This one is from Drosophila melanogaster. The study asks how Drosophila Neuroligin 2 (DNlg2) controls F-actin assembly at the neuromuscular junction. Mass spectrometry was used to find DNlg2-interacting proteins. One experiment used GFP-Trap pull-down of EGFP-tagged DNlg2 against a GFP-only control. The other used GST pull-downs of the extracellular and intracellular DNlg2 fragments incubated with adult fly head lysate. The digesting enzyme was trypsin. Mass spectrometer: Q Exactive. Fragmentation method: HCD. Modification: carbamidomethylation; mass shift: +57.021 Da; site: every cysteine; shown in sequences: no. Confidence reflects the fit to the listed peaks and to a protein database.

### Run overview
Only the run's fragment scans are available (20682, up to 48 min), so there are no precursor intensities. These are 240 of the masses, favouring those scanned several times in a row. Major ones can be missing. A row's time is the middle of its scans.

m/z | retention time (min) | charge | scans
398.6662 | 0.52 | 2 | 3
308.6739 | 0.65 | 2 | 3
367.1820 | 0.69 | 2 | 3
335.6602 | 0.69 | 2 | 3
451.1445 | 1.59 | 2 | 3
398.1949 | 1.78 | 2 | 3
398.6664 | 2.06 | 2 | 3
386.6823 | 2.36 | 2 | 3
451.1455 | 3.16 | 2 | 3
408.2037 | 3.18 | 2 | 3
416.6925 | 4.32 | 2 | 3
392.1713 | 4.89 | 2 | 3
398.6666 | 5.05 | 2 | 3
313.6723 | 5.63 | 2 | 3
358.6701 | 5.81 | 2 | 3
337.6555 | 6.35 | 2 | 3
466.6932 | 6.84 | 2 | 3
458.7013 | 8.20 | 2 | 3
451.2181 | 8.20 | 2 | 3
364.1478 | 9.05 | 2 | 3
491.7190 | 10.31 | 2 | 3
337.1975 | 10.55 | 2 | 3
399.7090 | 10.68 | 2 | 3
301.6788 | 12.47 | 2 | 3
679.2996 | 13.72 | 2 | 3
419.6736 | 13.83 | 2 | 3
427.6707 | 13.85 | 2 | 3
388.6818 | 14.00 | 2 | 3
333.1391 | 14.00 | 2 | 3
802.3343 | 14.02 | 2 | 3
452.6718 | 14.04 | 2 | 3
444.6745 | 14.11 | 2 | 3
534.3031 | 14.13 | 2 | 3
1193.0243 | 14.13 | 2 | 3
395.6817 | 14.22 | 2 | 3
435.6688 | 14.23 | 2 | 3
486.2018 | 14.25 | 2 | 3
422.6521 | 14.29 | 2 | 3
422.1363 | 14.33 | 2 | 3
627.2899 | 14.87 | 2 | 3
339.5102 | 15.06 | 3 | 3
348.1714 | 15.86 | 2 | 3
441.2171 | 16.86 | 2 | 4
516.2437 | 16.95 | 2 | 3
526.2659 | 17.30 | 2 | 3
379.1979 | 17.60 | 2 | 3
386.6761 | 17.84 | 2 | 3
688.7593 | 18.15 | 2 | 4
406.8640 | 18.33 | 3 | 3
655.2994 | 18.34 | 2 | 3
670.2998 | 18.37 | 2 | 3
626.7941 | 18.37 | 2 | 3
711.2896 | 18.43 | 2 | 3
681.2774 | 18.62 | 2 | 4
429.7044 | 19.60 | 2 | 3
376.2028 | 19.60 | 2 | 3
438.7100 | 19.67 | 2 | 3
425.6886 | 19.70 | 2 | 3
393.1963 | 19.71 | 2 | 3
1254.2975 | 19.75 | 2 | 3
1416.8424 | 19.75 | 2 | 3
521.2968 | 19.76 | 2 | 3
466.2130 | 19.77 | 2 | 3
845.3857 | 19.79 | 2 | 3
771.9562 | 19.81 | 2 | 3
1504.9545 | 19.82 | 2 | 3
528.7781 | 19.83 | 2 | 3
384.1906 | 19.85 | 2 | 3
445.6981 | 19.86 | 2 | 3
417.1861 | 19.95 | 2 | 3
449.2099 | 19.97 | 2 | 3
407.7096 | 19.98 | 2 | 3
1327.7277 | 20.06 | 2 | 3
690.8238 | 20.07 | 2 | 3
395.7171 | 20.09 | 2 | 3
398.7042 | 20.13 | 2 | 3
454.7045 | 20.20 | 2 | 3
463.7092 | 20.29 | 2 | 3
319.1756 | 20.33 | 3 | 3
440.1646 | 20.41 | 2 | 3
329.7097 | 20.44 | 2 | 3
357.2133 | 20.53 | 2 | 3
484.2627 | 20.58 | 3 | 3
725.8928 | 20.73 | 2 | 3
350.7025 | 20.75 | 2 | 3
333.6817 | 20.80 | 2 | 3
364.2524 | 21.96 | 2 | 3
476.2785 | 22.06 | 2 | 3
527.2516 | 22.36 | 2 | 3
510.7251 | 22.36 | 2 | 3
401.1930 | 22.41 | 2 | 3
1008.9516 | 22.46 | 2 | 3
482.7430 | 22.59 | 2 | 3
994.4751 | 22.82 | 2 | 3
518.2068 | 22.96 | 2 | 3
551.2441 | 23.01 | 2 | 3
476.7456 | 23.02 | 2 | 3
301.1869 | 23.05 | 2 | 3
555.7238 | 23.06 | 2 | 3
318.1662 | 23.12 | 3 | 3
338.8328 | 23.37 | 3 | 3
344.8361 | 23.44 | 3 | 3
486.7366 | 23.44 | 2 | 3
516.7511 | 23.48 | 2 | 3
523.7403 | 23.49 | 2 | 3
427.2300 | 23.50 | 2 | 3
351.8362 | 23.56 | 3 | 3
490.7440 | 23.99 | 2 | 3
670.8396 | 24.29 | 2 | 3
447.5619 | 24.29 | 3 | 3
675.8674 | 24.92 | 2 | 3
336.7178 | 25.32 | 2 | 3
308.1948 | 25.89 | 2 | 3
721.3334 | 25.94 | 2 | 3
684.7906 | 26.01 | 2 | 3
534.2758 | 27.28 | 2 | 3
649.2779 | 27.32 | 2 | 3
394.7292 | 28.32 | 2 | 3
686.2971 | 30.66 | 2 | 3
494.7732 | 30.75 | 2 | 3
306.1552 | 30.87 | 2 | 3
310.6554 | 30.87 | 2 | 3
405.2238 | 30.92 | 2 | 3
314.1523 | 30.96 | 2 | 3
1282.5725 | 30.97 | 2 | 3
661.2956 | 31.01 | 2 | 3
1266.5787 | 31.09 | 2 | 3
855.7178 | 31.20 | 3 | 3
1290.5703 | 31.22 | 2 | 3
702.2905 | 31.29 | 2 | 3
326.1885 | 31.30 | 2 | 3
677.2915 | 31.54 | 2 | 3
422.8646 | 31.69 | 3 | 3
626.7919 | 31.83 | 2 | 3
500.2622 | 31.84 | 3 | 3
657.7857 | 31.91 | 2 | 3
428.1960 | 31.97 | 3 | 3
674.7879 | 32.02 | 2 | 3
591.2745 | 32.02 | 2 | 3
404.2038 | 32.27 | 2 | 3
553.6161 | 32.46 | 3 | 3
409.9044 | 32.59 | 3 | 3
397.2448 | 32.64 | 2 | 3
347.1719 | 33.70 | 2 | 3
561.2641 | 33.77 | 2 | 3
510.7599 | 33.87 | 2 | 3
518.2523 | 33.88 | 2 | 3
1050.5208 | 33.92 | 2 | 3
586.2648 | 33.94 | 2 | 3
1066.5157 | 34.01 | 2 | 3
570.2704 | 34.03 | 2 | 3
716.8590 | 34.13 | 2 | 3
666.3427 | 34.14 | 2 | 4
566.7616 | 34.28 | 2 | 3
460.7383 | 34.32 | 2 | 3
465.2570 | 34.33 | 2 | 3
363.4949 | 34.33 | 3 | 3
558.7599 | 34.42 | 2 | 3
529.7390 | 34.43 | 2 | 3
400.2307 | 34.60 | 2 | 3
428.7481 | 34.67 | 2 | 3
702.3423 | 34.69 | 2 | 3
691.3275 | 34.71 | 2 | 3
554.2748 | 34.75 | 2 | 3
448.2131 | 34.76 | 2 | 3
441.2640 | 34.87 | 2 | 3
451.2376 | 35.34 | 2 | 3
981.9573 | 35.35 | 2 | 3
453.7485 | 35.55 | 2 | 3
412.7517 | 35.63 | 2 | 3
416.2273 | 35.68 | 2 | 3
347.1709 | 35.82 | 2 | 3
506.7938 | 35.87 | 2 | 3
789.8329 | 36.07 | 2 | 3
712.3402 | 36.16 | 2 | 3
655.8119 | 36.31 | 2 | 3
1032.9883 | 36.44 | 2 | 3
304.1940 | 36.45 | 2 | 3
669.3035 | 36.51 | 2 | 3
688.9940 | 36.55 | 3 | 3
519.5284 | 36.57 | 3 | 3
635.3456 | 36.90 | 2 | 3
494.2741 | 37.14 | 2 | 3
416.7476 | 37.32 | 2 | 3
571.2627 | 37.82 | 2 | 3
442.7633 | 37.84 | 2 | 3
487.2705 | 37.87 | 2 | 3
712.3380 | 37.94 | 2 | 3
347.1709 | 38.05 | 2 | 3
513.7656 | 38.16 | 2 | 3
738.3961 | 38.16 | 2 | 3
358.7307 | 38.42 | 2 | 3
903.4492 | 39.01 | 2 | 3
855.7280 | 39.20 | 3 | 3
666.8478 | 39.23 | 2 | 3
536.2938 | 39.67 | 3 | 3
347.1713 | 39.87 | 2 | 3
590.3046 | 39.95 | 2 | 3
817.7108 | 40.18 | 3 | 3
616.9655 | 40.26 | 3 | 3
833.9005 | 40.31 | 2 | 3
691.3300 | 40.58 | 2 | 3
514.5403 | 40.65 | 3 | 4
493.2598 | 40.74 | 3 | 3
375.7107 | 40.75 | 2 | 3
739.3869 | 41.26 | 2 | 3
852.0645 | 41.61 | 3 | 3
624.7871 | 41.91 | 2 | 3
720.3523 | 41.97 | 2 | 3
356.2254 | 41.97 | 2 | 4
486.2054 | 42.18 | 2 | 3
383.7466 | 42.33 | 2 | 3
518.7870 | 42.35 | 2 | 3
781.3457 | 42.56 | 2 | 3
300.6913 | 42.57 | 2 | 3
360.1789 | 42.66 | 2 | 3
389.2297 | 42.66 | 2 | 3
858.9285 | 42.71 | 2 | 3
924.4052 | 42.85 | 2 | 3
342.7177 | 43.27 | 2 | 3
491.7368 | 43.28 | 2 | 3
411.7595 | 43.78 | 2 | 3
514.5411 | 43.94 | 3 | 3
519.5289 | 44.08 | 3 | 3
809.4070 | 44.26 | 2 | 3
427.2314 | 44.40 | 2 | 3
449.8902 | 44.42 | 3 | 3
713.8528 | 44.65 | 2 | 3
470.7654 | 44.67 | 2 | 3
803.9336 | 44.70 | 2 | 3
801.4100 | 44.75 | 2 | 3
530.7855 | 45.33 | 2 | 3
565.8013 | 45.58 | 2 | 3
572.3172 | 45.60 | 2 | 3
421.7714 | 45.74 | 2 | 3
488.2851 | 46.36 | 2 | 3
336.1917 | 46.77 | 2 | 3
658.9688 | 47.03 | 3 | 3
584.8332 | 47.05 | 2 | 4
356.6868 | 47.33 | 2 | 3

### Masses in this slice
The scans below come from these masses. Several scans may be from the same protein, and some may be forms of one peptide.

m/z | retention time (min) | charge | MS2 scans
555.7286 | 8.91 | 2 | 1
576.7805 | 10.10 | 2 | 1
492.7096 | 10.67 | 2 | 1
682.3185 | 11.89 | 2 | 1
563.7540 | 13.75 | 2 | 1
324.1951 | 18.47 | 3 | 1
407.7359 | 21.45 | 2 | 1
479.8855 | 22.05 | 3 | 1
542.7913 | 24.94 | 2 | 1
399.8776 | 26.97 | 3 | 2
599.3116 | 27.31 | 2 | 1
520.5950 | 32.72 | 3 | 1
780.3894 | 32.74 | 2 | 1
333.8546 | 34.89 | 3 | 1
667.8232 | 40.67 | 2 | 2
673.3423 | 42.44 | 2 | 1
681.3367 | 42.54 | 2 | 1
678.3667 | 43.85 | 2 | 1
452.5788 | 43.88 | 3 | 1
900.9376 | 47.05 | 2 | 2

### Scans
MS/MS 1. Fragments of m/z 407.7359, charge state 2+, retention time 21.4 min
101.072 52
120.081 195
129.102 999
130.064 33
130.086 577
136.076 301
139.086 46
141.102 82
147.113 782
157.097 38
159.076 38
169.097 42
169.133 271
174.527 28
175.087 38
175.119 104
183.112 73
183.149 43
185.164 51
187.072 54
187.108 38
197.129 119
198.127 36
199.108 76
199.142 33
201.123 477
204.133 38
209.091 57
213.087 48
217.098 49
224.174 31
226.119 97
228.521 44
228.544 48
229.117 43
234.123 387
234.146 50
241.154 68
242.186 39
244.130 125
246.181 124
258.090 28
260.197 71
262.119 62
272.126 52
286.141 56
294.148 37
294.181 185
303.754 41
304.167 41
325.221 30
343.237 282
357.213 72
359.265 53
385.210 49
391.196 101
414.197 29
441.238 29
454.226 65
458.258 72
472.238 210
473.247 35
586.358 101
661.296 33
Match: DLKDPVK
Match confidence: 98%
Interpreted peaks:
101.072 52 n/a
120.081 195 n/a
129.102 999 y1-H2O
130.064 33 n/a
130.086 577 y1-NH3
136.076 301 n/a
139.086 46 n/a
141.102 82 n/a
147.113 782 y1
157.097 38 n/a
159.076 38 n/a
169.097 42 n/a
169.133 271 n/a
174.527 28 n/a
175.087 38 n/a
175.119 104 n/a
183.112 73 n/a
183.149 43 n/a
185.164 51 n/a
187.072 54 n/a
187.108 38 n/a
197.129 119 n/a
198.127 36 n/a
199.108 76 n/a
199.142 33 n/a
201.123 477 a2
204.133 38 n/a
209.091 57 n/a
213.087 48 n/a
217.098 49 n/a
224.174 31 n/a
226.119 97 n/a
228.521 44 n/a
228.544 48 n/a
229.117 43 b2
234.123 387 n/a
234.146 50 n/a
241.154 68 n/a
242.186 39 n/a
244.130 125 n/a
246.181 124 y2
258.090 28 n/a
260.197 71 n/a
262.119 62 n/a
272.126 52 n/a
286.141 56 n/a
294.148 37 n/a
294.181 185 n/a
303.754 41 n/a
304.167 41 n/a
325.221 30 y3-H2O
343.237 282 y3
357.213 72 b3
359.265 53 n/a
385.210 49 n/a
391.196 101 n/a
414.197 29 n/a
441.238 29 y4-NH3
454.226 65 b4-H2O
458.258 72 y4
472.238 210 b4
473.247 35 n/a
586.358 101 y5
661.296 33 n/a

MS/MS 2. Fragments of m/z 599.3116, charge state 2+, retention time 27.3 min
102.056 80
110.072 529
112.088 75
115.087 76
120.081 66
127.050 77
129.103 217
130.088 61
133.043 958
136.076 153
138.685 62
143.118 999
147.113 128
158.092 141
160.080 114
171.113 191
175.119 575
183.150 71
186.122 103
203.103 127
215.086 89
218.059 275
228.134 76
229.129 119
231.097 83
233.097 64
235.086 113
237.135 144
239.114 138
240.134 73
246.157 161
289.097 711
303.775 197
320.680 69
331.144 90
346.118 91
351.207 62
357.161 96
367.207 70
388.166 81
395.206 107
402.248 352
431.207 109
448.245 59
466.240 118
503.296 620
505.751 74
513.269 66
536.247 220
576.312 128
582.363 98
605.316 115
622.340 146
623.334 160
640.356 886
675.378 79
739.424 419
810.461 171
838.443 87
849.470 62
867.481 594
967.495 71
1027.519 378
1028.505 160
Match: GLCGAVHTGVAR
Match confidence: 99%
Interpreted peaks:
102.056 80 n/a
110.072 529 H immonium
112.088 75 R-NH3 immonium
115.087 76 n/a
120.081 66 n/a
127.050 77 n/a
129.103 217 n/a
130.088 61 n/a
133.043 958 C(cam) immonium
136.076 153 n/a
138.685 62 n/a
143.118 999 a2
147.113 128 n/a
158.092 141 y1-NH3
160.080 114 n/a
171.113 191 b2
175.119 575 y1
183.150 71 n/a
186.122 103 n/a
203.103 127 n/a
215.086 89 n/a
218.059 275 int CG
228.134 76 int GAV
229.129 119 y2-NH3
231.097 83 n/a
233.097 64 n/a
235.086 113 n/a
237.135 144 int VH
239.114 138 int HT
240.134 73 n/a
246.157 161 y2
289.097 711 int CGA
303.775 197 n/a
320.680 69 y6(2+)
331.144 90 b3
346.118 91 n/a
351.207 62 n/a
357.161 96 n/a
367.207 70 n/a
388.166 81 b4
395.206 107 int VHTG
402.248 352 y4
431.207 109 n/a
448.245 59 n/a
466.240 118 n/a
503.296 620 y5
505.751 74 y10-NH3(2+)
513.269 66 n/a
536.247 220 n/a
576.312 128 n/a
582.363 98 n/a
605.316 115 n/a
622.340 146 y6-H2O
623.334 160 y6-NH3
640.356 886 y6
675.378 79 n/a
739.424 419 y7
810.461 171 y8
838.443 87 n/a
849.470 62 y9-H2O
867.481 594 y9
967.495 71 n/a
1027.519 378 y10
1028.505 160 n/a

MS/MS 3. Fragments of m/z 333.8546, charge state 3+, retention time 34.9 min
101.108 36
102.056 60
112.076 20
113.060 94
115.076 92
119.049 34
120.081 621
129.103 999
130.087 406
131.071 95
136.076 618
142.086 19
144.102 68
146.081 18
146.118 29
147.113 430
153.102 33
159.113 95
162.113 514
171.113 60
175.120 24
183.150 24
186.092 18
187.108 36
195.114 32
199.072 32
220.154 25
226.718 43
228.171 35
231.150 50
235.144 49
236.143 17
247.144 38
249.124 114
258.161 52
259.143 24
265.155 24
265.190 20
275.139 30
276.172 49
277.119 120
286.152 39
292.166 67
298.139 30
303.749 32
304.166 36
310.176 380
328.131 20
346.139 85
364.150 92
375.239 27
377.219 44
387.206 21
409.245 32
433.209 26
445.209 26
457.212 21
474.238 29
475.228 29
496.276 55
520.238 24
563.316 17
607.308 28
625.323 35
Match: VKFESVYK
Match confidence: 99%
Interpreted peaks:
101.108 36 K immonium
102.056 60 E immonium
112.076 20 n/a
113.060 94 n/a
115.076 92 n/a
119.049 34 n/a
120.081 621 F immonium
129.103 999 y1-H2O
130.087 406 y1-NH3
131.071 95 n/a
136.076 618 Y immonium
142.086 19 n/a
144.102 68 n/a
146.081 18 n/a
146.118 29 n/a
147.113 430 y1
153.102 33 n/a
159.113 95 int SV-CO
162.113 514 n/a
171.113 60 n/a
175.120 24 n/a
183.150 24 n/a
186.092 18 n/a
187.108 36 int SV
195.114 32 n/a
199.072 32 n/a
220.154 25 n/a
226.718 43 n/a
228.171 35 b2
231.150 50 n/a
235.144 49 n/a
236.143 17 n/a
247.144 38 n/a
249.124 114 int FE-CO
258.161 52 n/a
259.143 24 n/a
265.155 24 n/a
265.190 20 n/a
275.139 30 n/a
276.172 49 int KF
277.119 120 int FE
286.152 39 n/a
292.166 67 y2-H2O
298.139 30 n/a
303.749 32 n/a
304.166 36 n/a
310.176 380 y2
328.131 20 n/a
346.139 85 int FES-H2O
364.150 92 int FES
375.239 27 b3
377.219 44 n/a
387.206 21 n/a
409.245 32 y3
433.209 26 n/a
445.209 26 n/a
457.212 21 n/a
474.238 29 n/a
475.228 29 n/a
496.276 55 y4
520.238 24 n/a
563.316 17 n/a
607.308 28 y5-H2O
625.323 35 y5

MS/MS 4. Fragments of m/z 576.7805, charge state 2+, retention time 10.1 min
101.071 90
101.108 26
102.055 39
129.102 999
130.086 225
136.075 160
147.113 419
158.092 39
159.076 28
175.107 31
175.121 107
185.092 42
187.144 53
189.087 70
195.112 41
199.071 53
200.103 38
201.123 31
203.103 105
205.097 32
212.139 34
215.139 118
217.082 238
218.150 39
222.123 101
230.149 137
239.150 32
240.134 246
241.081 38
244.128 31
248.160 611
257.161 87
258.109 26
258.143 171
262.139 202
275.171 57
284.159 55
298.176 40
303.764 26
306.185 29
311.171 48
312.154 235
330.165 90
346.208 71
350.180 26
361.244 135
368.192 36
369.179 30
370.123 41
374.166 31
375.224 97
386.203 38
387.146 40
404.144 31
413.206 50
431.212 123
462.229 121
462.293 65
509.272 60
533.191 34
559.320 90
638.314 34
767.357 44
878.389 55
Match: EKQEEYAQK
Match confidence: 99%
Interpreted peaks:
101.071 90 Q immonium
101.108 26 K immonium
102.055 39 a1
129.102 999 y1-H2O
130.086 225 y1-NH3
136.075 160 Y immonium
147.113 419 y1
158.092 39 n/a
159.076 28 n/a
175.107 31 n/a
175.121 107 n/a
185.092 42 n/a
187.144 53 n/a
189.087 70 n/a
195.112 41 n/a
199.071 53 n/a
200.103 38 n/a
201.123 31 n/a
203.103 105 n/a
205.097 32 n/a
212.139 34 n/a
215.139 118 n/a
217.082 238 n/a
218.150 39 n/a
222.123 101 n/a
230.149 137 a2
239.150 32 n/a
240.134 246 b2-H2O
241.081 38 n/a
244.128 31 n/a
248.160 611 n/a
257.161 87 y2-H2O
258.109 26 n/a
258.143 171 b2
262.139 202 n/a
275.171 57 y2
284.159 55 n/a
298.176 40 n/a
303.764 26 n/a
306.185 29 n/a
311.171 48 n/a
312.154 235 n/a
330.165 90 n/a
346.208 71 y3
350.180 26 n/a
361.244 135 n/a
368.192 36 b3-H2O
369.179 30 b3-NH3
370.123 41 n/a
374.166 31 n/a
375.224 97 n/a
386.203 38 b3
387.146 40 n/a
404.144 31 n/a
413.206 50 n/a
431.212 123 n/a
462.229 121 n/a
462.293 65 n/a
509.272 60 y4
533.191 34 n/a
559.320 90 n/a
638.314 34 y5
767.357 44 y6
878.389 55 b7

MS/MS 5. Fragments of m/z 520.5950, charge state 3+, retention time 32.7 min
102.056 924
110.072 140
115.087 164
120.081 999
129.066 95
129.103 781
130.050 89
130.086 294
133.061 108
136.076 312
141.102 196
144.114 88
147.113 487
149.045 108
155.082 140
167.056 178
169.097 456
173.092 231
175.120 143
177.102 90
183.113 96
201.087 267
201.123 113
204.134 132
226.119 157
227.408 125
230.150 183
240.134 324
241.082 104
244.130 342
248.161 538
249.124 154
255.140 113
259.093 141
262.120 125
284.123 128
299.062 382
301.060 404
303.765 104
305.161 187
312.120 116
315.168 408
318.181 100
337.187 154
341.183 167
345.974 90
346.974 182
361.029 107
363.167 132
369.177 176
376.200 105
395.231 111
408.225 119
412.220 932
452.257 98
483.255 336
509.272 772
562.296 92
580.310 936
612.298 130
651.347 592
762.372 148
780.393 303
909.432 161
Match: KDPAPAAEEAAGGFTK
Match confidence: 99%
Interpreted peaks:
102.056 924 E immonium
110.072 140 n/a
115.087 164 n/a
120.081 999 F immonium
129.066 95 int AG
129.103 781 y1-H2O
130.050 89 n/a
130.086 294 y1-NH3
133.061 108 n/a
136.076 312 n/a
141.102 196 int PA-CO
144.114 88 n/a
147.113 487 y1
149.045 108 n/a
155.082 140 n/a
167.056 178 n/a
169.097 456 int PA
173.092 231 int AE-CO
175.120 143 n/a
177.102 90 n/a
183.113 96 n/a
201.087 267 int AE
201.123 113 n/a
204.134 132 n/a
226.119 157 b2-H2O
227.408 125 n/a
230.150 183 y2-H2O
240.134 324 int APA
241.082 104 int EE-H2O
244.130 342 b2
248.161 538 y2
249.124 154 int FT
255.140 113 b5(2+)
259.093 141 int EE
262.120 125 int GGF
284.123 128 int DPA
299.062 382 n/a
301.060 404 n/a
303.765 104 n/a
305.161 187 n/a
312.120 116 n/a
315.168 408 n/a
318.181 100 n/a
337.187 154 int PAPA
341.183 167 b3
345.974 90 n/a
346.974 182 n/a
361.029 107 n/a
363.167 132 int GGFT
369.177 176 int PAAE
376.200 105 n/a
395.231 111 y3
408.225 119 int PAPAA
412.220 932 b4
452.257 98 n/a
483.255 336 n/a
509.272 772 b5
562.296 92 b6-H2O
580.310 936 b6
612.298 130 n/a
651.347 592 b7
762.372 148 n/a
780.393 303 b8
909.432 161 b9

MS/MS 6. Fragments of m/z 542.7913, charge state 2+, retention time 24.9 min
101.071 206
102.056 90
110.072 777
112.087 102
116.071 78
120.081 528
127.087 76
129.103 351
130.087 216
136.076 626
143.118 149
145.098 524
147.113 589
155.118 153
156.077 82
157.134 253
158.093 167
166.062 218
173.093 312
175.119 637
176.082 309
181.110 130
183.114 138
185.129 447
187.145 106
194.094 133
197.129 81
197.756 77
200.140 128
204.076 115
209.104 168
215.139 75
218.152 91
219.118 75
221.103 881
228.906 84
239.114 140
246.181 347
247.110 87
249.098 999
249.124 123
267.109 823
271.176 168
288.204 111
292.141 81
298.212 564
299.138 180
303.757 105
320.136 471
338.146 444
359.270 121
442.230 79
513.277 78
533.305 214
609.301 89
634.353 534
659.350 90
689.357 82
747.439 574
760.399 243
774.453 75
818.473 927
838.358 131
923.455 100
Match: EHALTSGTIR
Match confidence: 99%
Interpreted peaks:
101.071 206 n/a
102.056 90 a1
110.072 777 H immonium
112.087 102 R-NH3 immonium
116.071 78 n/a
120.081 528 n/a
127.087 76 n/a
129.103 351 n/a
130.087 216 n/a
136.076 626 n/a
143.118 149 n/a
145.098 524 n/a
147.113 589 n/a
155.118 153 n/a
156.077 82 n/a
157.134 253 int AL-CO
158.093 167 y1-NH3
166.062 218 n/a
173.093 312 n/a
175.119 637 y1
176.082 309 n/a
181.110 130 int HA-CO
183.114 138 n/a
185.129 447 int AL
187.145 106 int LT-CO
194.094 133 n/a
197.129 81 int LT-H2O
197.756 77 n/a
200.140 128 n/a
204.076 115 n/a
209.104 168 int HA
215.139 75 int LT
218.152 91 n/a
219.118 75 n/a
221.103 881 n/a
228.906 84 n/a
239.114 140 a2
246.181 347 n/a
247.110 87 n/a
249.098 999 b2-H2O
249.124 123 n/a
267.109 823 b2
271.176 168 y2-NH3
288.204 111 y2
292.141 81 n/a
298.212 564 n/a
299.138 180 n/a
303.757 105 n/a
320.136 471 b3-H2O
338.146 444 b3
359.270 121 n/a
442.230 79 n/a
513.277 78 n/a
533.305 214 y5
609.301 89 n/a
634.353 534 y6
659.350 90 n/a
689.357 82 n/a
747.439 574 y7
760.399 243 n/a
774.453 75 n/a
818.473 927 y8
838.358 131 n/a
923.455 100 n/a

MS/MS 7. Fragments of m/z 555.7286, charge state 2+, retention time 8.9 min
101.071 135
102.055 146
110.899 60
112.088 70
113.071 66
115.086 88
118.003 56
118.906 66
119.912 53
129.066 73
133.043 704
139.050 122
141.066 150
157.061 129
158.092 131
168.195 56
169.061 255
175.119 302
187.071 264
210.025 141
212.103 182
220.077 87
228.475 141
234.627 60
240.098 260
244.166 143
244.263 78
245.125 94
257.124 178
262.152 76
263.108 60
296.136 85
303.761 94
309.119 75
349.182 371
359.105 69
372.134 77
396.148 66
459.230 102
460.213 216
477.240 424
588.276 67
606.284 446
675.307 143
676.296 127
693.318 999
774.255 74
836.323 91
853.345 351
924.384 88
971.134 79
Match: EGACSEQSSR
Match confidence: 99%
Interpreted peaks:
101.071 135 Q immonium
102.055 146 a1
110.899 60 n/a
112.088 70 R-NH3 immonium
113.071 66 n/a
115.086 88 n/a
118.003 56 n/a
118.906 66 n/a
119.912 53 n/a
129.066 73 int GA
133.043 704 C(cam) immonium
139.050 122 n/a
141.066 150 n/a
157.061 129 n/a
158.092 131 y1-NH3
168.195 56 n/a
169.061 255 b2-H2O
175.119 302 y1
187.071 264 b2
210.025 141 n/a
212.103 182 n/a
220.077 87 n/a
228.475 141 n/a
234.627 60 n/a
240.098 260 b3-H2O
244.166 143 n/a
244.263 78 n/a
245.125 94 y2-NH3
257.124 178 n/a
262.152 76 y2
263.108 60 n/a
296.136 85 n/a
303.761 94 n/a
309.119 75 n/a
349.182 371 y3
359.105 69 n/a
372.134 77 n/a
396.148 66 n/a
459.230 102 y4-H2O
460.213 216 y4-NH3
477.240 424 y4
588.276 67 y5-H2O
606.284 446 y5
675.307 143 y6-H2O
676.296 127 y6-NH3
693.318 999 y6
774.255 74 n/a
836.323 91 y7-NH3
853.345 351 y7
924.384 88 y8
971.134 79 n/a

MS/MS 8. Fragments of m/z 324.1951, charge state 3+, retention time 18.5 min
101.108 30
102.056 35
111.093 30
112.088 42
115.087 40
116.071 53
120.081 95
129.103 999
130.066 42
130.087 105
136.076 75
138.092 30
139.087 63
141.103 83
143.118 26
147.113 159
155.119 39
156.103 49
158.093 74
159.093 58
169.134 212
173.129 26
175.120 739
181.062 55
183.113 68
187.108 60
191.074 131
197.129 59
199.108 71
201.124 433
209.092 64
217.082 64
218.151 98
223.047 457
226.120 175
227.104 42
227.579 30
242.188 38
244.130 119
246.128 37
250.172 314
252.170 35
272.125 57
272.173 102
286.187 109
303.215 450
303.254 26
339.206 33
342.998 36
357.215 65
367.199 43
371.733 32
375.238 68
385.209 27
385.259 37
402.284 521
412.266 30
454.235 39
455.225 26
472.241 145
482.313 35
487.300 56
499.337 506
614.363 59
Against scan 1, this peptide measures about 156.11 Da heavier. Shared peaks include that scan's b3 and b4. Shifted by that mass: that scan's y1 to 303.215 (y2 here), y2 to 402.284 (y3 here), y3 to 499.337 (y4 here), y4 to 614.363 (y5 here).
Match: DLKDPVKR
Match confidence: 99%
Interpreted peaks:
101.108 30 K immonium
102.056 35 n/a
111.093 30 n/a
112.088 42 R-NH3 immonium
115.087 40 n/a
116.071 53 n/a
120.081 95 n/a
129.103 999 n/a
130.066 42 n/a
130.087 105 n/a
136.076 75 n/a
138.092 30 n/a
139.087 63 n/a
141.103 83 n/a
143.118 26 n/a
147.113 159 n/a
155.119 39 n/a
156.103 49 n/a
158.093 74 y1-NH3
159.093 58 n/a
169.134 212 int PV-CO
173.129 26 n/a
175.120 739 y1
181.062 55 n/a
183.113 68 n/a
187.108 60 n/a
191.074 131 n/a
197.129 59 int PV
199.108 71 n/a
201.124 433 a2
209.092 64 n/a
217.082 64 n/a
218.151 98 n/a
223.047 457 n/a
226.120 175 n/a
227.104 42 n/a
227.579 30 n/a
242.188 38 int LK
244.130 119 int KD
246.128 37 n/a
250.172 314 y4(2+)
252.170 35 n/a
272.125 57 n/a
272.173 102 n/a
286.187 109 y2-NH3
303.215 450 y2
303.254 26 n/a
339.206 33 b3-H2O
342.998 36 n/a
357.215 65 b3
367.199 43 n/a
371.733 32 y6(2+)
375.238 68 n/a
385.209 27 n/a
385.259 37 y3-NH3
402.284 521 y3
412.266 30 n/a
454.235 39 b4-H2O
455.225 26 n/a
472.241 145 b4
482.313 35 y4-NH3
487.300 56 n/a
499.337 506 y4
614.363 59 y5

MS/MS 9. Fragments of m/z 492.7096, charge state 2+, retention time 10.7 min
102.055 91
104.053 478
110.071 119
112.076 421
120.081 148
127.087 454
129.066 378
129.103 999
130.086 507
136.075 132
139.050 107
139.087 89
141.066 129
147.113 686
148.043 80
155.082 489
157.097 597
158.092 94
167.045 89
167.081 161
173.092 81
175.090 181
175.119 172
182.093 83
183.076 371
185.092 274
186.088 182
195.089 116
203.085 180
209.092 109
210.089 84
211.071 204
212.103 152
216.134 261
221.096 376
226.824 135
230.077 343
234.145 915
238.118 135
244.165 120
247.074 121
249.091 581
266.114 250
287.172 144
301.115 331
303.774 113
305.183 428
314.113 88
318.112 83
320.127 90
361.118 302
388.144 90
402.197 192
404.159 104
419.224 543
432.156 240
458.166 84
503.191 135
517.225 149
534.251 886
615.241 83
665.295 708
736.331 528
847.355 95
Match: M(+15.99)TAMDNASK
Match confidence: 99%
Interpreted peaks:
102.055 91 n/a
104.053 478 M immonium
110.071 119 n/a
112.076 421 n/a
120.081 148 n/a
127.087 454 n/a
129.066 378 n/a
129.103 999 y1-H2O
130.086 507 y1-NH3
136.075 132 n/a
139.050 107 n/a
139.087 89 n/a
141.066 129 n/a
147.113 686 y1
148.043 80 n/a
155.082 489 int TA-H2O
157.097 597 n/a
158.092 94 int NA-CO
167.045 89 n/a
167.081 161 n/a
173.092 81 int TA
175.090 181 int AM-CO
175.119 172 n/a
182.093 83 n/a
183.076 371 n/a
185.092 274 b2-CH4SO
186.088 182 int NA
195.089 116 n/a
203.085 180 int AM
209.092 109 n/a
210.089 84 n/a
211.071 204 n/a
212.103 152 n/a
216.134 261 y2-H2O
221.096 376 a2
226.824 135 n/a
230.077 343 int DN
234.145 915 y2
238.118 135 n/a
244.165 120 n/a
247.074 121 int MD
249.091 581 b2
266.114 250 n/a
287.172 144 y3-H2O
301.115 331 int DNA
303.774 113 n/a
305.183 428 y3
314.113 88 n/a
318.112 83 int AMD
320.127 90 b3
361.118 302 int MDN
388.144 90 int DNAS
402.197 192 y4-NH3
404.159 104 n/a
419.224 543 y4
432.156 240 int AMDN
458.166 84 n/a
503.191 135 n/a
517.225 149 y5-NH3
534.251 886 y5
615.241 83 n/a
665.295 708 y6
736.331 528 y7
847.355 95 n/a

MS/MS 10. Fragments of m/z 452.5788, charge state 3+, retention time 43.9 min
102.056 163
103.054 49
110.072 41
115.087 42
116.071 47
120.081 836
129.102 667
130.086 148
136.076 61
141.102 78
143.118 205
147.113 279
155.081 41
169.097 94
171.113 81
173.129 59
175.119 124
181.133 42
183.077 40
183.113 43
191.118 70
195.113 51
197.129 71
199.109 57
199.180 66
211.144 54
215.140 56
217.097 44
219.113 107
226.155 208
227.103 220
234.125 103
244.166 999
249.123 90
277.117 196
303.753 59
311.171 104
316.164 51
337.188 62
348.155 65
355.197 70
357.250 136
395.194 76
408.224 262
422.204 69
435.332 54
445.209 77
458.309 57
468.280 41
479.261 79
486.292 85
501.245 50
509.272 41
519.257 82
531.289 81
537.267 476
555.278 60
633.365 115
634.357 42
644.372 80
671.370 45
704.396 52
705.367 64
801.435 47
Match: EAKPEPAFELPK
Match confidence: 99%
Interpreted peaks:
102.056 163 a1
103.054 49 n/a
110.072 41 n/a
115.087 42 n/a
116.071 47 n/a
120.081 836 F immonium
129.102 667 y1-H2O
130.086 148 y1-NH3
136.076 61 n/a
141.102 78 int PA-CO
143.118 205 n/a
147.113 279 y1
155.081 41 n/a
169.097 94 int PA
171.113 81 n/a
173.129 59 n/a
175.119 124 n/a
181.133 42 n/a
183.077 40 b2-H2O
183.113 43 n/a
191.118 70 int AF-CO
195.113 51 n/a
197.129 71 n/a
199.109 57 int PE-CO
199.180 66 n/a
211.144 54 int LP
215.140 56 n/a
217.097 44 n/a
219.113 107 int AF
226.155 208 y2-H2O
227.103 220 int PE
234.125 103 n/a
244.166 999 y2
249.123 90 int FE-CO
277.117 196 int FE
303.753 59 n/a
311.171 104 b3-H2O
316.164 51 int PAF
337.188 62 int KPE-H2O
348.155 65 int AFE
355.197 70 int KPE
357.250 136 y3
395.194 76 int PEPA
408.224 262 b4-H2O
422.204 69 n/a
435.332 54 n/a
445.209 77 int EPAF
458.309 57 n/a
468.280 41 y4-H2O
479.261 79 n/a
486.292 85 y4
501.245 50 n/a
509.272 41 n/a
519.257 82 n/a
531.289 81 n/a
537.267 476 b5-H2O
555.278 60 b5
633.365 115 y5
634.357 42 n/a
644.372 80 n/a
671.370 45 n/a
704.396 52 y6
705.367 64 n/a
801.435 47 n/a

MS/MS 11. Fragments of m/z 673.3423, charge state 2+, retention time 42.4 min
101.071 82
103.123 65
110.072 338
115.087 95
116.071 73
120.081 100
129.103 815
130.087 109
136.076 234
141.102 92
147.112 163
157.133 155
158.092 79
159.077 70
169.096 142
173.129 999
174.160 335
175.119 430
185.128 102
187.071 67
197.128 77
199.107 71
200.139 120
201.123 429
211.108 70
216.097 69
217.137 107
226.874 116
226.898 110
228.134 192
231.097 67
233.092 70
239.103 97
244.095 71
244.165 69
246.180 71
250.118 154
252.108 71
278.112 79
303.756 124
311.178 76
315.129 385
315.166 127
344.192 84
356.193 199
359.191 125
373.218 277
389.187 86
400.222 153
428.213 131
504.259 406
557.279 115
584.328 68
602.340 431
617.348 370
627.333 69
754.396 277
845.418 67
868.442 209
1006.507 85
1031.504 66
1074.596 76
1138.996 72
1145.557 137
Match: SLNYNHLMPTR
Match confidence: 90%
Interpreted peaks:
101.071 82 n/a
103.123 65 n/a
110.072 338 H immonium
115.087 95 n/a
116.071 73 n/a
120.081 100 n/a
129.103 815 n/a
130.087 109 n/a
136.076 234 Y immonium
141.102 92 n/a
147.112 163 n/a
157.133 155 n/a
158.092 79 y1-NH3
159.077 70 n/a
169.096 142 n/a
173.129 999 a2
174.160 335 n/a
175.119 430 y1
185.128 102 n/a
187.071 67 n/a
197.128 77 n/a
199.107 71 int PT
200.139 120 int LN-CO
201.123 429 b2
211.108 70 n/a
216.097 69 n/a
217.137 107 n/a
226.874 116 n/a
226.898 110 n/a
228.134 192 int LN
231.097 67 n/a
233.092 70 n/a
239.103 97 n/a
244.095 71 n/a
244.165 69 n/a
246.180 71 n/a
250.118 154 int NY-CO
252.108 71 int NH
278.112 79 int NY
303.756 124 n/a
311.178 76 n/a
315.129 385 n/a
315.166 127 b3
344.192 84 n/a
356.193 199 y3-NH3
359.191 125 n/a
373.218 277 y3
389.187 86 n/a
400.222 153 n/a
428.213 131 n/a
504.259 406 y4
557.279 115 n/a
584.328 68 n/a
602.340 431 n/a
617.348 370 y5
627.333 69 n/a
754.396 277 y6
845.418 67 n/a
868.442 209 y7
1006.507 85 n/a
1031.504 66 y8
1074.596 76 n/a
1138.996 72 n/a
1145.557 137 y9

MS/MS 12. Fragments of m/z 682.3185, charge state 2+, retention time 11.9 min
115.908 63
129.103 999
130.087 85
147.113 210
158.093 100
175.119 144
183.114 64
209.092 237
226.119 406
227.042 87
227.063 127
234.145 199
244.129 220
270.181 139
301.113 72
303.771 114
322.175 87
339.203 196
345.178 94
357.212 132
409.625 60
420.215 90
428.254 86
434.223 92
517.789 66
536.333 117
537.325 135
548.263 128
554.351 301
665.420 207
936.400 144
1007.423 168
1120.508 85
Match: DKLAGSEDNAESK
Match confidence: 99%
Interpreted peaks:
115.908 63 n/a
129.103 999 y1-H2O
130.087 85 y1-NH3
147.113 210 y1
158.093 100 n/a
175.119 144 n/a
183.114 64 n/a
209.092 237 n/a
226.119 406 b2-H2O
227.042 87 n/a
227.063 127 n/a
234.145 199 y2
244.129 220 b2
270.181 139 n/a
301.113 72 int DNA
303.771 114 n/a
322.175 87 n/a
339.203 196 b3-H2O
345.178 94 y3-H2O
357.212 132 b3
409.625 60 n/a
420.215 90 n/a
428.254 86 b4
434.223 92 y4
517.789 66 n/a
536.333 117 n/a
537.325 135 n/a
548.263 128 y5
554.351 301 n/a
665.420 207 n/a
936.400 144 y9
1007.423 168 y10
1120.508 85 y11

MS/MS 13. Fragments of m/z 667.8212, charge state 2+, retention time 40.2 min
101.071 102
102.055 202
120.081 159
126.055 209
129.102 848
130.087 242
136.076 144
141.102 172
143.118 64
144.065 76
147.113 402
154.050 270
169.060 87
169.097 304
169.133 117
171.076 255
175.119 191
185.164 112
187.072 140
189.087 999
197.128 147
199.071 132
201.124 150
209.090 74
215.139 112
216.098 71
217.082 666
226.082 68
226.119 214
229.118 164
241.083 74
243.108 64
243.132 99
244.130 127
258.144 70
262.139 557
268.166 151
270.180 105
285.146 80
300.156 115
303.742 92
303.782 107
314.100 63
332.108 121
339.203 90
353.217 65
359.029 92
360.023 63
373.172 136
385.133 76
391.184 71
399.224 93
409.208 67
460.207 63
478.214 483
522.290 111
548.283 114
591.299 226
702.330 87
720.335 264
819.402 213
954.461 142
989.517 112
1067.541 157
Match: SEEGLVEISEDK
Match confidence: 99%
Interpreted peaks:
101.071 102 n/a
102.055 202 E immonium
120.081 159 n/a
126.055 209 n/a
129.102 848 y1-H2O
130.087 242 y1-NH3
136.076 144 n/a
141.102 172 n/a
143.118 64 n/a
144.065 76 n/a
147.113 402 y1
154.050 270 n/a
169.060 87 int EG-H2O
169.097 304 n/a
169.133 117 n/a
171.076 255 n/a
175.119 191 n/a
185.164 112 n/a
187.072 140 int EG
189.087 999 a2
197.128 147 n/a
199.071 132 b2-H2O
201.124 150 int IS
209.090 74 n/a
215.139 112 int EI-CO
216.098 71 n/a
217.082 666 b2
226.082 68 n/a
226.119 214 n/a
229.118 164 int VE
241.083 74 n/a
243.108 64 n/a
243.132 99 int EI
244.130 127 y2-H2O
258.144 70 n/a
262.139 557 y2
268.166 151 n/a
270.180 105 int GLV
285.146 80 n/a
300.156 115 int EGL
303.742 92 n/a
303.782 107 n/a
314.100 63 int SED-H2O
332.108 121 int SED
339.203 90 n/a
353.217 65 n/a
359.029 92 n/a
360.023 63 n/a
373.172 136 y3-H2O
385.133 76 b4-H2O
391.184 71 y3
399.224 93 int EGLV
409.208 67 n/a
460.207 63 y4-H2O
478.214 483 y4
522.290 111 n/a
548.283 114 n/a
591.299 226 y5
702.330 87 y6-H2O
720.335 264 y6
819.402 213 y7
954.461 142 n/a
989.517 112 y9
1067.541 157 n/a

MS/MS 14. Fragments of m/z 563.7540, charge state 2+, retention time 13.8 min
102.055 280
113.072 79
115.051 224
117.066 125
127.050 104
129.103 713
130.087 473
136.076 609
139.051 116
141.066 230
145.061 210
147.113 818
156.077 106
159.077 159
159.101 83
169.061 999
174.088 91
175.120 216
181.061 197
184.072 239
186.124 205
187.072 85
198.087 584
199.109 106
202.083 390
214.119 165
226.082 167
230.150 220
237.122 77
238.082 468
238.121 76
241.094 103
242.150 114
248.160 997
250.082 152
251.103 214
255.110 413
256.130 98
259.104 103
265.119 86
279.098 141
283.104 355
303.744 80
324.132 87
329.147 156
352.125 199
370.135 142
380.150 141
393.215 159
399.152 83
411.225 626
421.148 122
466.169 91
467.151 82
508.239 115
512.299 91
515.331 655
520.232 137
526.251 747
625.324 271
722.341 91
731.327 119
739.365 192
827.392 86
Match: EGGGSNVDYTK
Match confidence: 99%
Interpreted peaks:
102.055 280 a1
113.072 79 n/a
115.051 224 int GG
117.066 125 int GS-CO
127.050 104 int GS-H2O
129.103 713 y1-H2O
130.087 473 y1-NH3
136.076 609 Y immonium
139.051 116 n/a
141.066 230 n/a
145.061 210 int GS
147.113 818 y1
156.077 106 n/a
159.077 159 a2
159.101 83 n/a
169.061 999 b2-H2O
174.088 91 int SN-CO
175.120 216 n/a
181.061 197 n/a
184.072 239 int SN-H2O
186.124 205 int NV-CO
187.072 85 b2
198.087 584 n/a
199.109 106 n/a
202.083 390 int SN
214.119 165 int NV
226.082 167 b3-H2O
230.150 220 y2-H2O
237.122 77 int YT-CO
238.082 468 n/a
238.121 76 n/a
241.094 103 int GSN-H2O
242.150 114 n/a
248.160 997 y2
250.082 152 n/a
251.103 214 int DY-CO
255.110 413 n/a
256.130 98 n/a
259.104 103 int GSN
265.119 86 int YT
279.098 141 int DY
283.104 355 b4-H2O
303.744 80 n/a
324.132 87 n/a
329.147 156 int NVD
352.125 199 n/a
370.135 142 b5-H2O
380.150 141 n/a
393.215 159 y3-H2O
399.152 83 n/a
411.225 626 y3
421.148 122 n/a
466.169 91 n/a
467.151 82 n/a
508.239 115 y4-H2O
512.299 91 n/a
515.331 655 n/a
520.232 137 n/a
526.251 747 y4
625.324 271 y5
722.341 91 y6-NH3
731.327 119 n/a
739.365 192 y6
827.392 86 n/a

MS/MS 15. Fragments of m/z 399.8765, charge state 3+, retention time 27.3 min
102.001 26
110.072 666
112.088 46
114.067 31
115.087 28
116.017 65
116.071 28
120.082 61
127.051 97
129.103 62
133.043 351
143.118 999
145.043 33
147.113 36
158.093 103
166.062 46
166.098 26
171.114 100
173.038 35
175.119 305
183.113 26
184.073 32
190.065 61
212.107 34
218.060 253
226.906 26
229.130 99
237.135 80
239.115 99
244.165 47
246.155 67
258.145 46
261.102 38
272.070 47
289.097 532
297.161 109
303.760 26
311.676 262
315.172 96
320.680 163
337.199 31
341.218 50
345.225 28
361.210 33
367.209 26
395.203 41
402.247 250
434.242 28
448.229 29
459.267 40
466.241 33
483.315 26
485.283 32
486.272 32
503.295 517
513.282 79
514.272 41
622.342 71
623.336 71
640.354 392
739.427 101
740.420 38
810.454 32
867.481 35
The same neutral mass as scan 2, at another charge and at about the same time. Recurring here: that scan's y2, y4, y5, y6, y6(2+), y7, y8 and y9.
Match: GLCGAVHTGVAR
Match confidence: 99%
Interpreted peaks:
102.001 26 n/a
110.072 666 H immonium
112.088 46 R-NH3 immonium
114.067 31 n/a
115.087 28 n/a
116.017 65 n/a
116.071 28 n/a
120.082 61 n/a
127.051 97 n/a
129.103 62 n/a
133.043 351 C(cam) immonium
143.118 999 a2
145.043 33 n/a
147.113 36 n/a
158.093 103 y1-NH3
166.062 46 n/a
166.098 26 n/a
171.114 100 b2
173.038 35 n/a
175.119 305 y1
183.113 26 n/a
184.073 32 n/a
190.065 61 int CG-CO
212.107 34 n/a
218.060 253 int CG
226.906 26 n/a
229.130 99 y2-NH3
237.135 80 int VH
239.115 99 int HT
244.165 47 n/a
246.155 67 y2
258.145 46 int TGV
261.102 38 n/a
272.070 47 n/a
289.097 532 int CGA
297.161 109 n/a
303.760 26 n/a
311.676 262 y6-H2O(2+)
315.172 96 n/a
320.680 163 y6(2+)
337.199 31 n/a
341.218 50 n/a
345.225 28 y3
361.210 33 y7-H2O(2+)
367.209 26 n/a
395.203 41 int VHTG
402.247 250 y4
434.242 28 y9(2+)
448.229 29 n/a
459.267 40 n/a
466.241 33 n/a
483.315 26 n/a
485.283 32 y5-H2O
486.272 32 y5-NH3
503.295 517 y5
513.282 79 n/a
514.272 41 n/a
622.342 71 y6-H2O
623.336 71 n/a
640.354 392 y6
739.427 101 y7
740.420 38 n/a
810.454 32 y8
867.481 35 y9

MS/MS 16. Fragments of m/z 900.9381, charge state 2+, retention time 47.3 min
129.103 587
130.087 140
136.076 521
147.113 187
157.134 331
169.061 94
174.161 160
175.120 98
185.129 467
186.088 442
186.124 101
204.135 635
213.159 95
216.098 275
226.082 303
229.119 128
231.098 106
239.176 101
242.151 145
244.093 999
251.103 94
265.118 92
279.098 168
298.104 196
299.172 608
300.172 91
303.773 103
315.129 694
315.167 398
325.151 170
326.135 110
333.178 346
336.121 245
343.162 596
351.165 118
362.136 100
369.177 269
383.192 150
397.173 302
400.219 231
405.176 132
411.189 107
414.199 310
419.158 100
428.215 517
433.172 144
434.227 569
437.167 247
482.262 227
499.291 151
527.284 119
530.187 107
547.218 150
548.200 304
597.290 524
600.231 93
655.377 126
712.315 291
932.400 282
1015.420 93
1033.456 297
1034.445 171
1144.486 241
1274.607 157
Match: IANEVLQTGYDYTEGK
Match confidence: 99%
Interpreted peaks:
129.103 587 y1-H2O
130.087 140 y1-NH3
136.076 521 Y immonium
147.113 187 y1
157.134 331 a2
169.061 94 n/a
174.161 160 n/a
175.120 98 n/a
185.129 467 b2
186.088 442 int AN
186.124 101 y2-H2O
204.135 635 y2
213.159 95 int VL
216.098 275 int NE-CO
226.082 303 int NE-H2O
229.119 128 int EV
231.098 106 int TE
239.176 101 n/a
242.151 145 int LQ
244.093 999 int NE
251.103 94 int YD-CO
265.118 92 int YT
279.098 168 int YD
298.104 196 n/a
299.172 608 b3
300.172 91 n/a
303.773 103 n/a
315.129 694 int ANE
315.167 398 y3-H2O
325.151 170 int NEV-H2O
326.135 110 n/a
333.178 346 y3
336.121 245 int GYD
343.162 596 int NEV
351.165 118 n/a
362.136 100 n/a
369.177 269 n/a
383.192 150 n/a
397.173 302 n/a
400.219 231 a4
405.176 132 n/a
411.189 107 b4-NH3
414.199 310 int ANEV
419.158 100 n/a
428.215 517 b4
433.172 144 n/a
434.227 569 y4
437.167 247 int TGYD
482.262 227 n/a
499.291 151 a5
527.284 119 b5
530.187 107 n/a
547.218 150 n/a
548.200 304 n/a
597.290 524 y5
600.231 93 n/a
655.377 126 n/a
712.315 291 y6
932.400 282 y8
1015.420 93 n/a
1033.456 297 y9
1034.445 171 n/a
1144.486 241 y10-NH3
1274.607 157 n/a

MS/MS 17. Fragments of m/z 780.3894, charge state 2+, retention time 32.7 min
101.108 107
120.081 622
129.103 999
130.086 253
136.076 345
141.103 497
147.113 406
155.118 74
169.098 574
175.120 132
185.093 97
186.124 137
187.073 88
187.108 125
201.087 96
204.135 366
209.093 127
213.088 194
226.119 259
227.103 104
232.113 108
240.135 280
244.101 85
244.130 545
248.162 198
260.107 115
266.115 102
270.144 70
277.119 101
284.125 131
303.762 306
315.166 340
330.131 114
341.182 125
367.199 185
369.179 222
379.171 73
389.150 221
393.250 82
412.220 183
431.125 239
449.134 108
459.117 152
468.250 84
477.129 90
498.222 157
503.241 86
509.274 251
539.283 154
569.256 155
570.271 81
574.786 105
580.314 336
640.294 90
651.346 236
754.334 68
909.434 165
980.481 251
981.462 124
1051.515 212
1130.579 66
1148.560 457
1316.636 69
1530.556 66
Same neutral mass as scan 5, in a different charge state and at about the same time. The peaks in common include scan 5's b3, b4, b5, b6, b7, b9, y1 and y2.
Match: KDPAPAAEEAAGGFTK
Match confidence: 99%
Interpreted peaks:
101.108 107 a1
120.081 622 F immonium
129.103 999 y1-H2O
130.086 253 y1-NH3
136.076 345 n/a
141.103 497 n/a
147.113 406 y1
155.118 74 n/a
169.098 574 n/a
175.120 132 n/a
185.093 97 n/a
186.124 137 n/a
187.073 88 n/a
187.108 125 n/a
201.087 96 n/a
204.135 366 n/a
209.093 127 n/a
213.088 194 n/a
226.119 259 b2-H2O
227.103 104 b2-NH3
232.113 108 n/a
240.135 280 int APA
244.101 85 n/a
244.130 545 b2
248.162 198 y2
260.107 115 n/a
266.115 102 n/a
270.144 70 n/a
277.119 101 n/a
284.125 131 int DPA
303.762 306 n/a
315.166 340 n/a
330.131 114 int AEE
341.182 125 b3
367.199 185 n/a
369.179 222 int PAAE
379.171 73 n/a
389.150 221 n/a
393.250 82 n/a
412.220 183 b4
431.125 239 n/a
449.134 108 n/a
459.117 152 n/a
468.250 84 n/a
477.129 90 n/a
498.222 157 int PAAEE
503.241 86 n/a
509.274 251 b5
539.283 154 n/a
569.256 155 int PAAEEA
570.271 81 n/a
574.786 105 y12(2+)
580.314 336 b6
640.294 90 n/a
651.346 236 b7
754.334 68 n/a
909.434 165 b9
980.481 251 b10
981.462 124 n/a
1051.515 212 b11
1130.579 66 n/a
1148.560 457 y12
1316.636 69 y14
1530.556 66 n/a

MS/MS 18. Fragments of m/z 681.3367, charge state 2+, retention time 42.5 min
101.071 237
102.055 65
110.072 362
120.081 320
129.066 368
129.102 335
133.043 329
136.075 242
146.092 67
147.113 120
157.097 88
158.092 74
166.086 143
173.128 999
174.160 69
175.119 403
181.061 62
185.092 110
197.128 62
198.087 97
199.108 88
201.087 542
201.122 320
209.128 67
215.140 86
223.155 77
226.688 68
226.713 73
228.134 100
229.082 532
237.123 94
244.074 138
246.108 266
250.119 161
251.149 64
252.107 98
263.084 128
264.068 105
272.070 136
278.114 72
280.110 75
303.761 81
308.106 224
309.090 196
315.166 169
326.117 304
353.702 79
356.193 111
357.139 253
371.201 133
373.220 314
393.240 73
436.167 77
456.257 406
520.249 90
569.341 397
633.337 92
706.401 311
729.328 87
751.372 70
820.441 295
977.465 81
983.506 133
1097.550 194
Against scan 11, this peptide measures about 15.99 Da heavier. Shared peaks include that scan's b2, b3, y1 and y3. Moved by the same mass: scan 11's y4 to 520.249, y5 to 633.337.
Match: SLNYNHLM(+15.99)PTR
Match confidence: 99%
Interpreted peaks:
101.071 237 n/a
102.055 65 n/a
110.072 362 H immonium
120.081 320 n/a
129.066 368 n/a
129.102 335 n/a
133.043 329 n/a
136.075 242 Y immonium
146.092 67 n/a
147.113 120 n/a
157.097 88 n/a
158.092 74 y1-NH3
166.086 143 n/a
173.128 999 a2
174.160 69 n/a
175.119 403 y1
181.061 62 n/a
185.092 110 n/a
197.128 62 n/a
198.087 97 n/a
199.108 88 n/a
201.087 542 n/a
201.122 320 b2
209.128 67 n/a
215.140 86 n/a
223.155 77 n/a
226.688 68 n/a
226.713 73 n/a
228.134 100 n/a
229.082 532 n/a
237.123 94 n/a
244.074 138 n/a
246.108 266 n/a
250.119 161 n/a
251.149 64 n/a
252.107 98 n/a
263.084 128 n/a
264.068 105 n/a
272.070 136 n/a
278.114 72 n/a
280.110 75 n/a
303.761 81 n/a
308.106 224 n/a
309.090 196 n/a
315.166 169 b3
326.117 304 n/a
353.702 79 n/a
356.193 111 y3-NH3
357.139 253 n/a
371.201 133 n/a
373.220 314 y3
393.240 73 n/a
436.167 77 n/a
456.257 406 y4-CH4SO
520.249 90 y4
569.341 397 y5-CH4SO
633.337 92 y5
706.401 311 y6-CH4SO
729.328 87 b6
751.372 70 n/a
820.441 295 y7-CH4SO
977.465 81 n/a
983.506 133 y8-CH4SO
1097.550 194 y9-CH4SO

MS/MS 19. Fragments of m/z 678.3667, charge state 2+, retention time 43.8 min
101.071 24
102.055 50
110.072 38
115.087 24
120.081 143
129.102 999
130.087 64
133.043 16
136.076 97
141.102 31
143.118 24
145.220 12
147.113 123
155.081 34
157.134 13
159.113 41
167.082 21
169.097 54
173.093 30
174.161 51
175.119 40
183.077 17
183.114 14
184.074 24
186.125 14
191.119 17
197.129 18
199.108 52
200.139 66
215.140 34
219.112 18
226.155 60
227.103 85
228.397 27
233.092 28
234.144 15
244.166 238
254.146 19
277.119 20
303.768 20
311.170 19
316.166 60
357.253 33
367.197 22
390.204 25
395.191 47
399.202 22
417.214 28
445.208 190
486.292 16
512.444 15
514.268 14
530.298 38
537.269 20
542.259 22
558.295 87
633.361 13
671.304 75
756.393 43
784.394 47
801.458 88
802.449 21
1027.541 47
Same neutral mass as scan 10, at another charge and at about the same time. Recurring here: that scan's y1, y2, y3, y4 and y5.
Match: EAKPEPAFELPK
Match confidence: 99%
Interpreted peaks:
101.071 24 n/a
102.055 50 a1
110.072 38 n/a
115.087 24 n/a
120.081 143 F immonium
129.102 999 y1-H2O
130.087 64 y1-NH3
133.043 16 n/a
136.076 97 n/a
141.102 31 n/a
143.118 24 n/a
145.220 12 n/a
147.113 123 y1
155.081 34 n/a
157.134 13 n/a
159.113 41 n/a
167.082 21 n/a
169.097 54 n/a
173.093 30 a2
174.161 51 n/a
175.119 40 n/a
183.077 17 b2-H2O
183.114 14 n/a
184.074 24 n/a
186.125 14 n/a
191.119 17 n/a
197.129 18 n/a
199.108 52 n/a
200.139 66 n/a
215.140 34 n/a
219.112 18 n/a
226.155 60 y2-H2O
227.103 85 n/a
228.397 27 n/a
233.092 28 n/a
234.144 15 n/a
244.166 238 y2
254.146 19 n/a
277.119 20 n/a
303.768 20 n/a
311.170 19 b3-H2O
316.166 60 int PAF
357.253 33 y3
367.197 22 n/a
390.204 25 int FEL
395.191 47 int PEPA
399.202 22 n/a
417.214 28 n/a
445.208 190 int EPAF
486.292 16 y4
512.444 15 n/a
514.268 14 y9(2+)
530.298 38 n/a
537.269 20 b5-H2O
542.259 22 int PEPAF
558.295 87 int PAFEL
633.361 13 y5
671.304 75 int PEPAFE
756.393 43 n/a
784.394 47 n/a
801.458 88 y7
802.449 21 n/a
1027.541 47 y9

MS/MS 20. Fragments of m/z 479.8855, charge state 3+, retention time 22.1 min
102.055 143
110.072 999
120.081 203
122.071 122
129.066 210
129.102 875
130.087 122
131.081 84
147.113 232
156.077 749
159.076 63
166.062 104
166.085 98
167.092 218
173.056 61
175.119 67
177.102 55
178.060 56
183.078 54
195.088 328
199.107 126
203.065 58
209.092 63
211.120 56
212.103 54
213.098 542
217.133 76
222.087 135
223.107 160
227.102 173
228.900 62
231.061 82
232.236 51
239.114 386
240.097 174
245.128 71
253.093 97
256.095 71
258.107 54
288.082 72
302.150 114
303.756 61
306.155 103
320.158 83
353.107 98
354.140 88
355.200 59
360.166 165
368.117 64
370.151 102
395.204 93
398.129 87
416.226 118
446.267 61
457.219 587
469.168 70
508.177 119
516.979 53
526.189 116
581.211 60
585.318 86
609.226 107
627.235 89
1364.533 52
Match: THDDGTPEKPFGH
Match confidence: 99%
Interpreted peaks:
102.055 143 E immonium
110.072 999 H immonium
120.081 203 F immonium
122.071 122 n/a
129.066 210 n/a
129.102 875 n/a
130.087 122 n/a
131.081 84 int GT-CO
147.113 232 n/a
156.077 749 y1
159.076 63 int GT
166.062 104 n/a
166.085 98 n/a
167.092 218 n/a
173.056 61 int DG
175.119 67 n/a
177.102 55 n/a
178.060 56 n/a
183.078 54 n/a
195.088 328 y2-H2O
199.107 126 int TP
203.065 58 int DD-CO
209.092 63 int PE-H2O
211.120 56 a2
212.103 54 n/a
213.098 542 y2
217.133 76 int PF-CO
222.087 135 n/a
223.107 160 n/a
227.102 173 int PE
228.900 62 n/a
231.061 82 int DD
232.236 51 n/a
239.114 386 b2
240.097 174 n/a
245.128 71 int PF
253.093 97 int HD
256.095 71 n/a
258.107 54 n/a
288.082 72 int DDG
302.150 114 int PFG
303.756 61 n/a
306.155 103 n/a
320.158 83 n/a
353.107 98 n/a
354.140 88 b3
355.200 59 int PEK
360.166 165 y3
368.117 64 int HDD
370.151 102 n/a
395.204 93 n/a
398.129 87 n/a
416.226 118 n/a
446.267 61 n/a
457.219 587 y4
469.168 70 b4
508.177 119 b5-H2O
516.979 53 n/a
526.189 116 b5
581.211 60 n/a
585.318 86 y5
609.226 107 b6-H2O
627.235 89 b6
1364.533 52 n/a

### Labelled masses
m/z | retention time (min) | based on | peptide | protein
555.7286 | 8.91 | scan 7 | EGACSEQSSR | ATPsyngamma
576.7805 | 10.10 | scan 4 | EKQEEYAQK | La
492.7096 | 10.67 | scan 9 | M(+15.99)TAMDNASK | ATPsyngamma
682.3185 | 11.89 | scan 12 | DKLAGSEDNAESK | Prps
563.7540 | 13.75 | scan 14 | EGGGSNVDYTK | bel
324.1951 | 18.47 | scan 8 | DLKDPVKR | RpL27
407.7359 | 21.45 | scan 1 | DLKDPVK | RpL27
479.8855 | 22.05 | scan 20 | THDDGTPEKPFGH | RpL27
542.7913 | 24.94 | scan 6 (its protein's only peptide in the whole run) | EHALTSGTIR | EloC (rests on one peptide)
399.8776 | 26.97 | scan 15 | GLCGAVHTGVAR | ATPsyngamma
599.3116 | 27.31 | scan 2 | GLCGAVHTGVAR | ATPsyngamma
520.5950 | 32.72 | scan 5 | KDPAPAAEEAAGGFTK | La
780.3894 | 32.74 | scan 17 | KDPAPAAEEAAGGFTK | La
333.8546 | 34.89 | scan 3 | VKFESVYK | RpL27
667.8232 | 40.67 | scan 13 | SEEGLVEISEDK | La
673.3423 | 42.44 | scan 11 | SLNYNHLMPTR | RpL27
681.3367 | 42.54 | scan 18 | SLNYNHLM(+15.99)PTR | RpL27
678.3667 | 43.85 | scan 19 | EAKPEPAFELPK | La
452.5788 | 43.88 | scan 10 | EAKPEPAFELPK | La
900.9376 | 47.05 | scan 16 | IANEVLQTGYDYTEGK | ATPsyngamma

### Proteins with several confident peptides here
- Scans 1, 3, 8, 11, 18 and 20: 5 peptides of 60S ribosomal protein L27 (RpL27, Q9VBN5). These scans cover residues 28-40, 74-84, 99-106 and 115-122 of its 135 residues.
- Scans 2, 7, 9, 15 and 16: 4 peptides of ATP synthase subunit gamma, mitochondrial (ATPsyngamma, O01666). These scans cover residues 103-114, 168-183 and 243-261 of its 297 residues.
- Scans 4, 5, 10, 13, 17 and 19: 4 peptides of La protein homolog (La, P40796). These scans cover residues 34-49, 113-124, 234-242 and 251-262 of its 390 residues.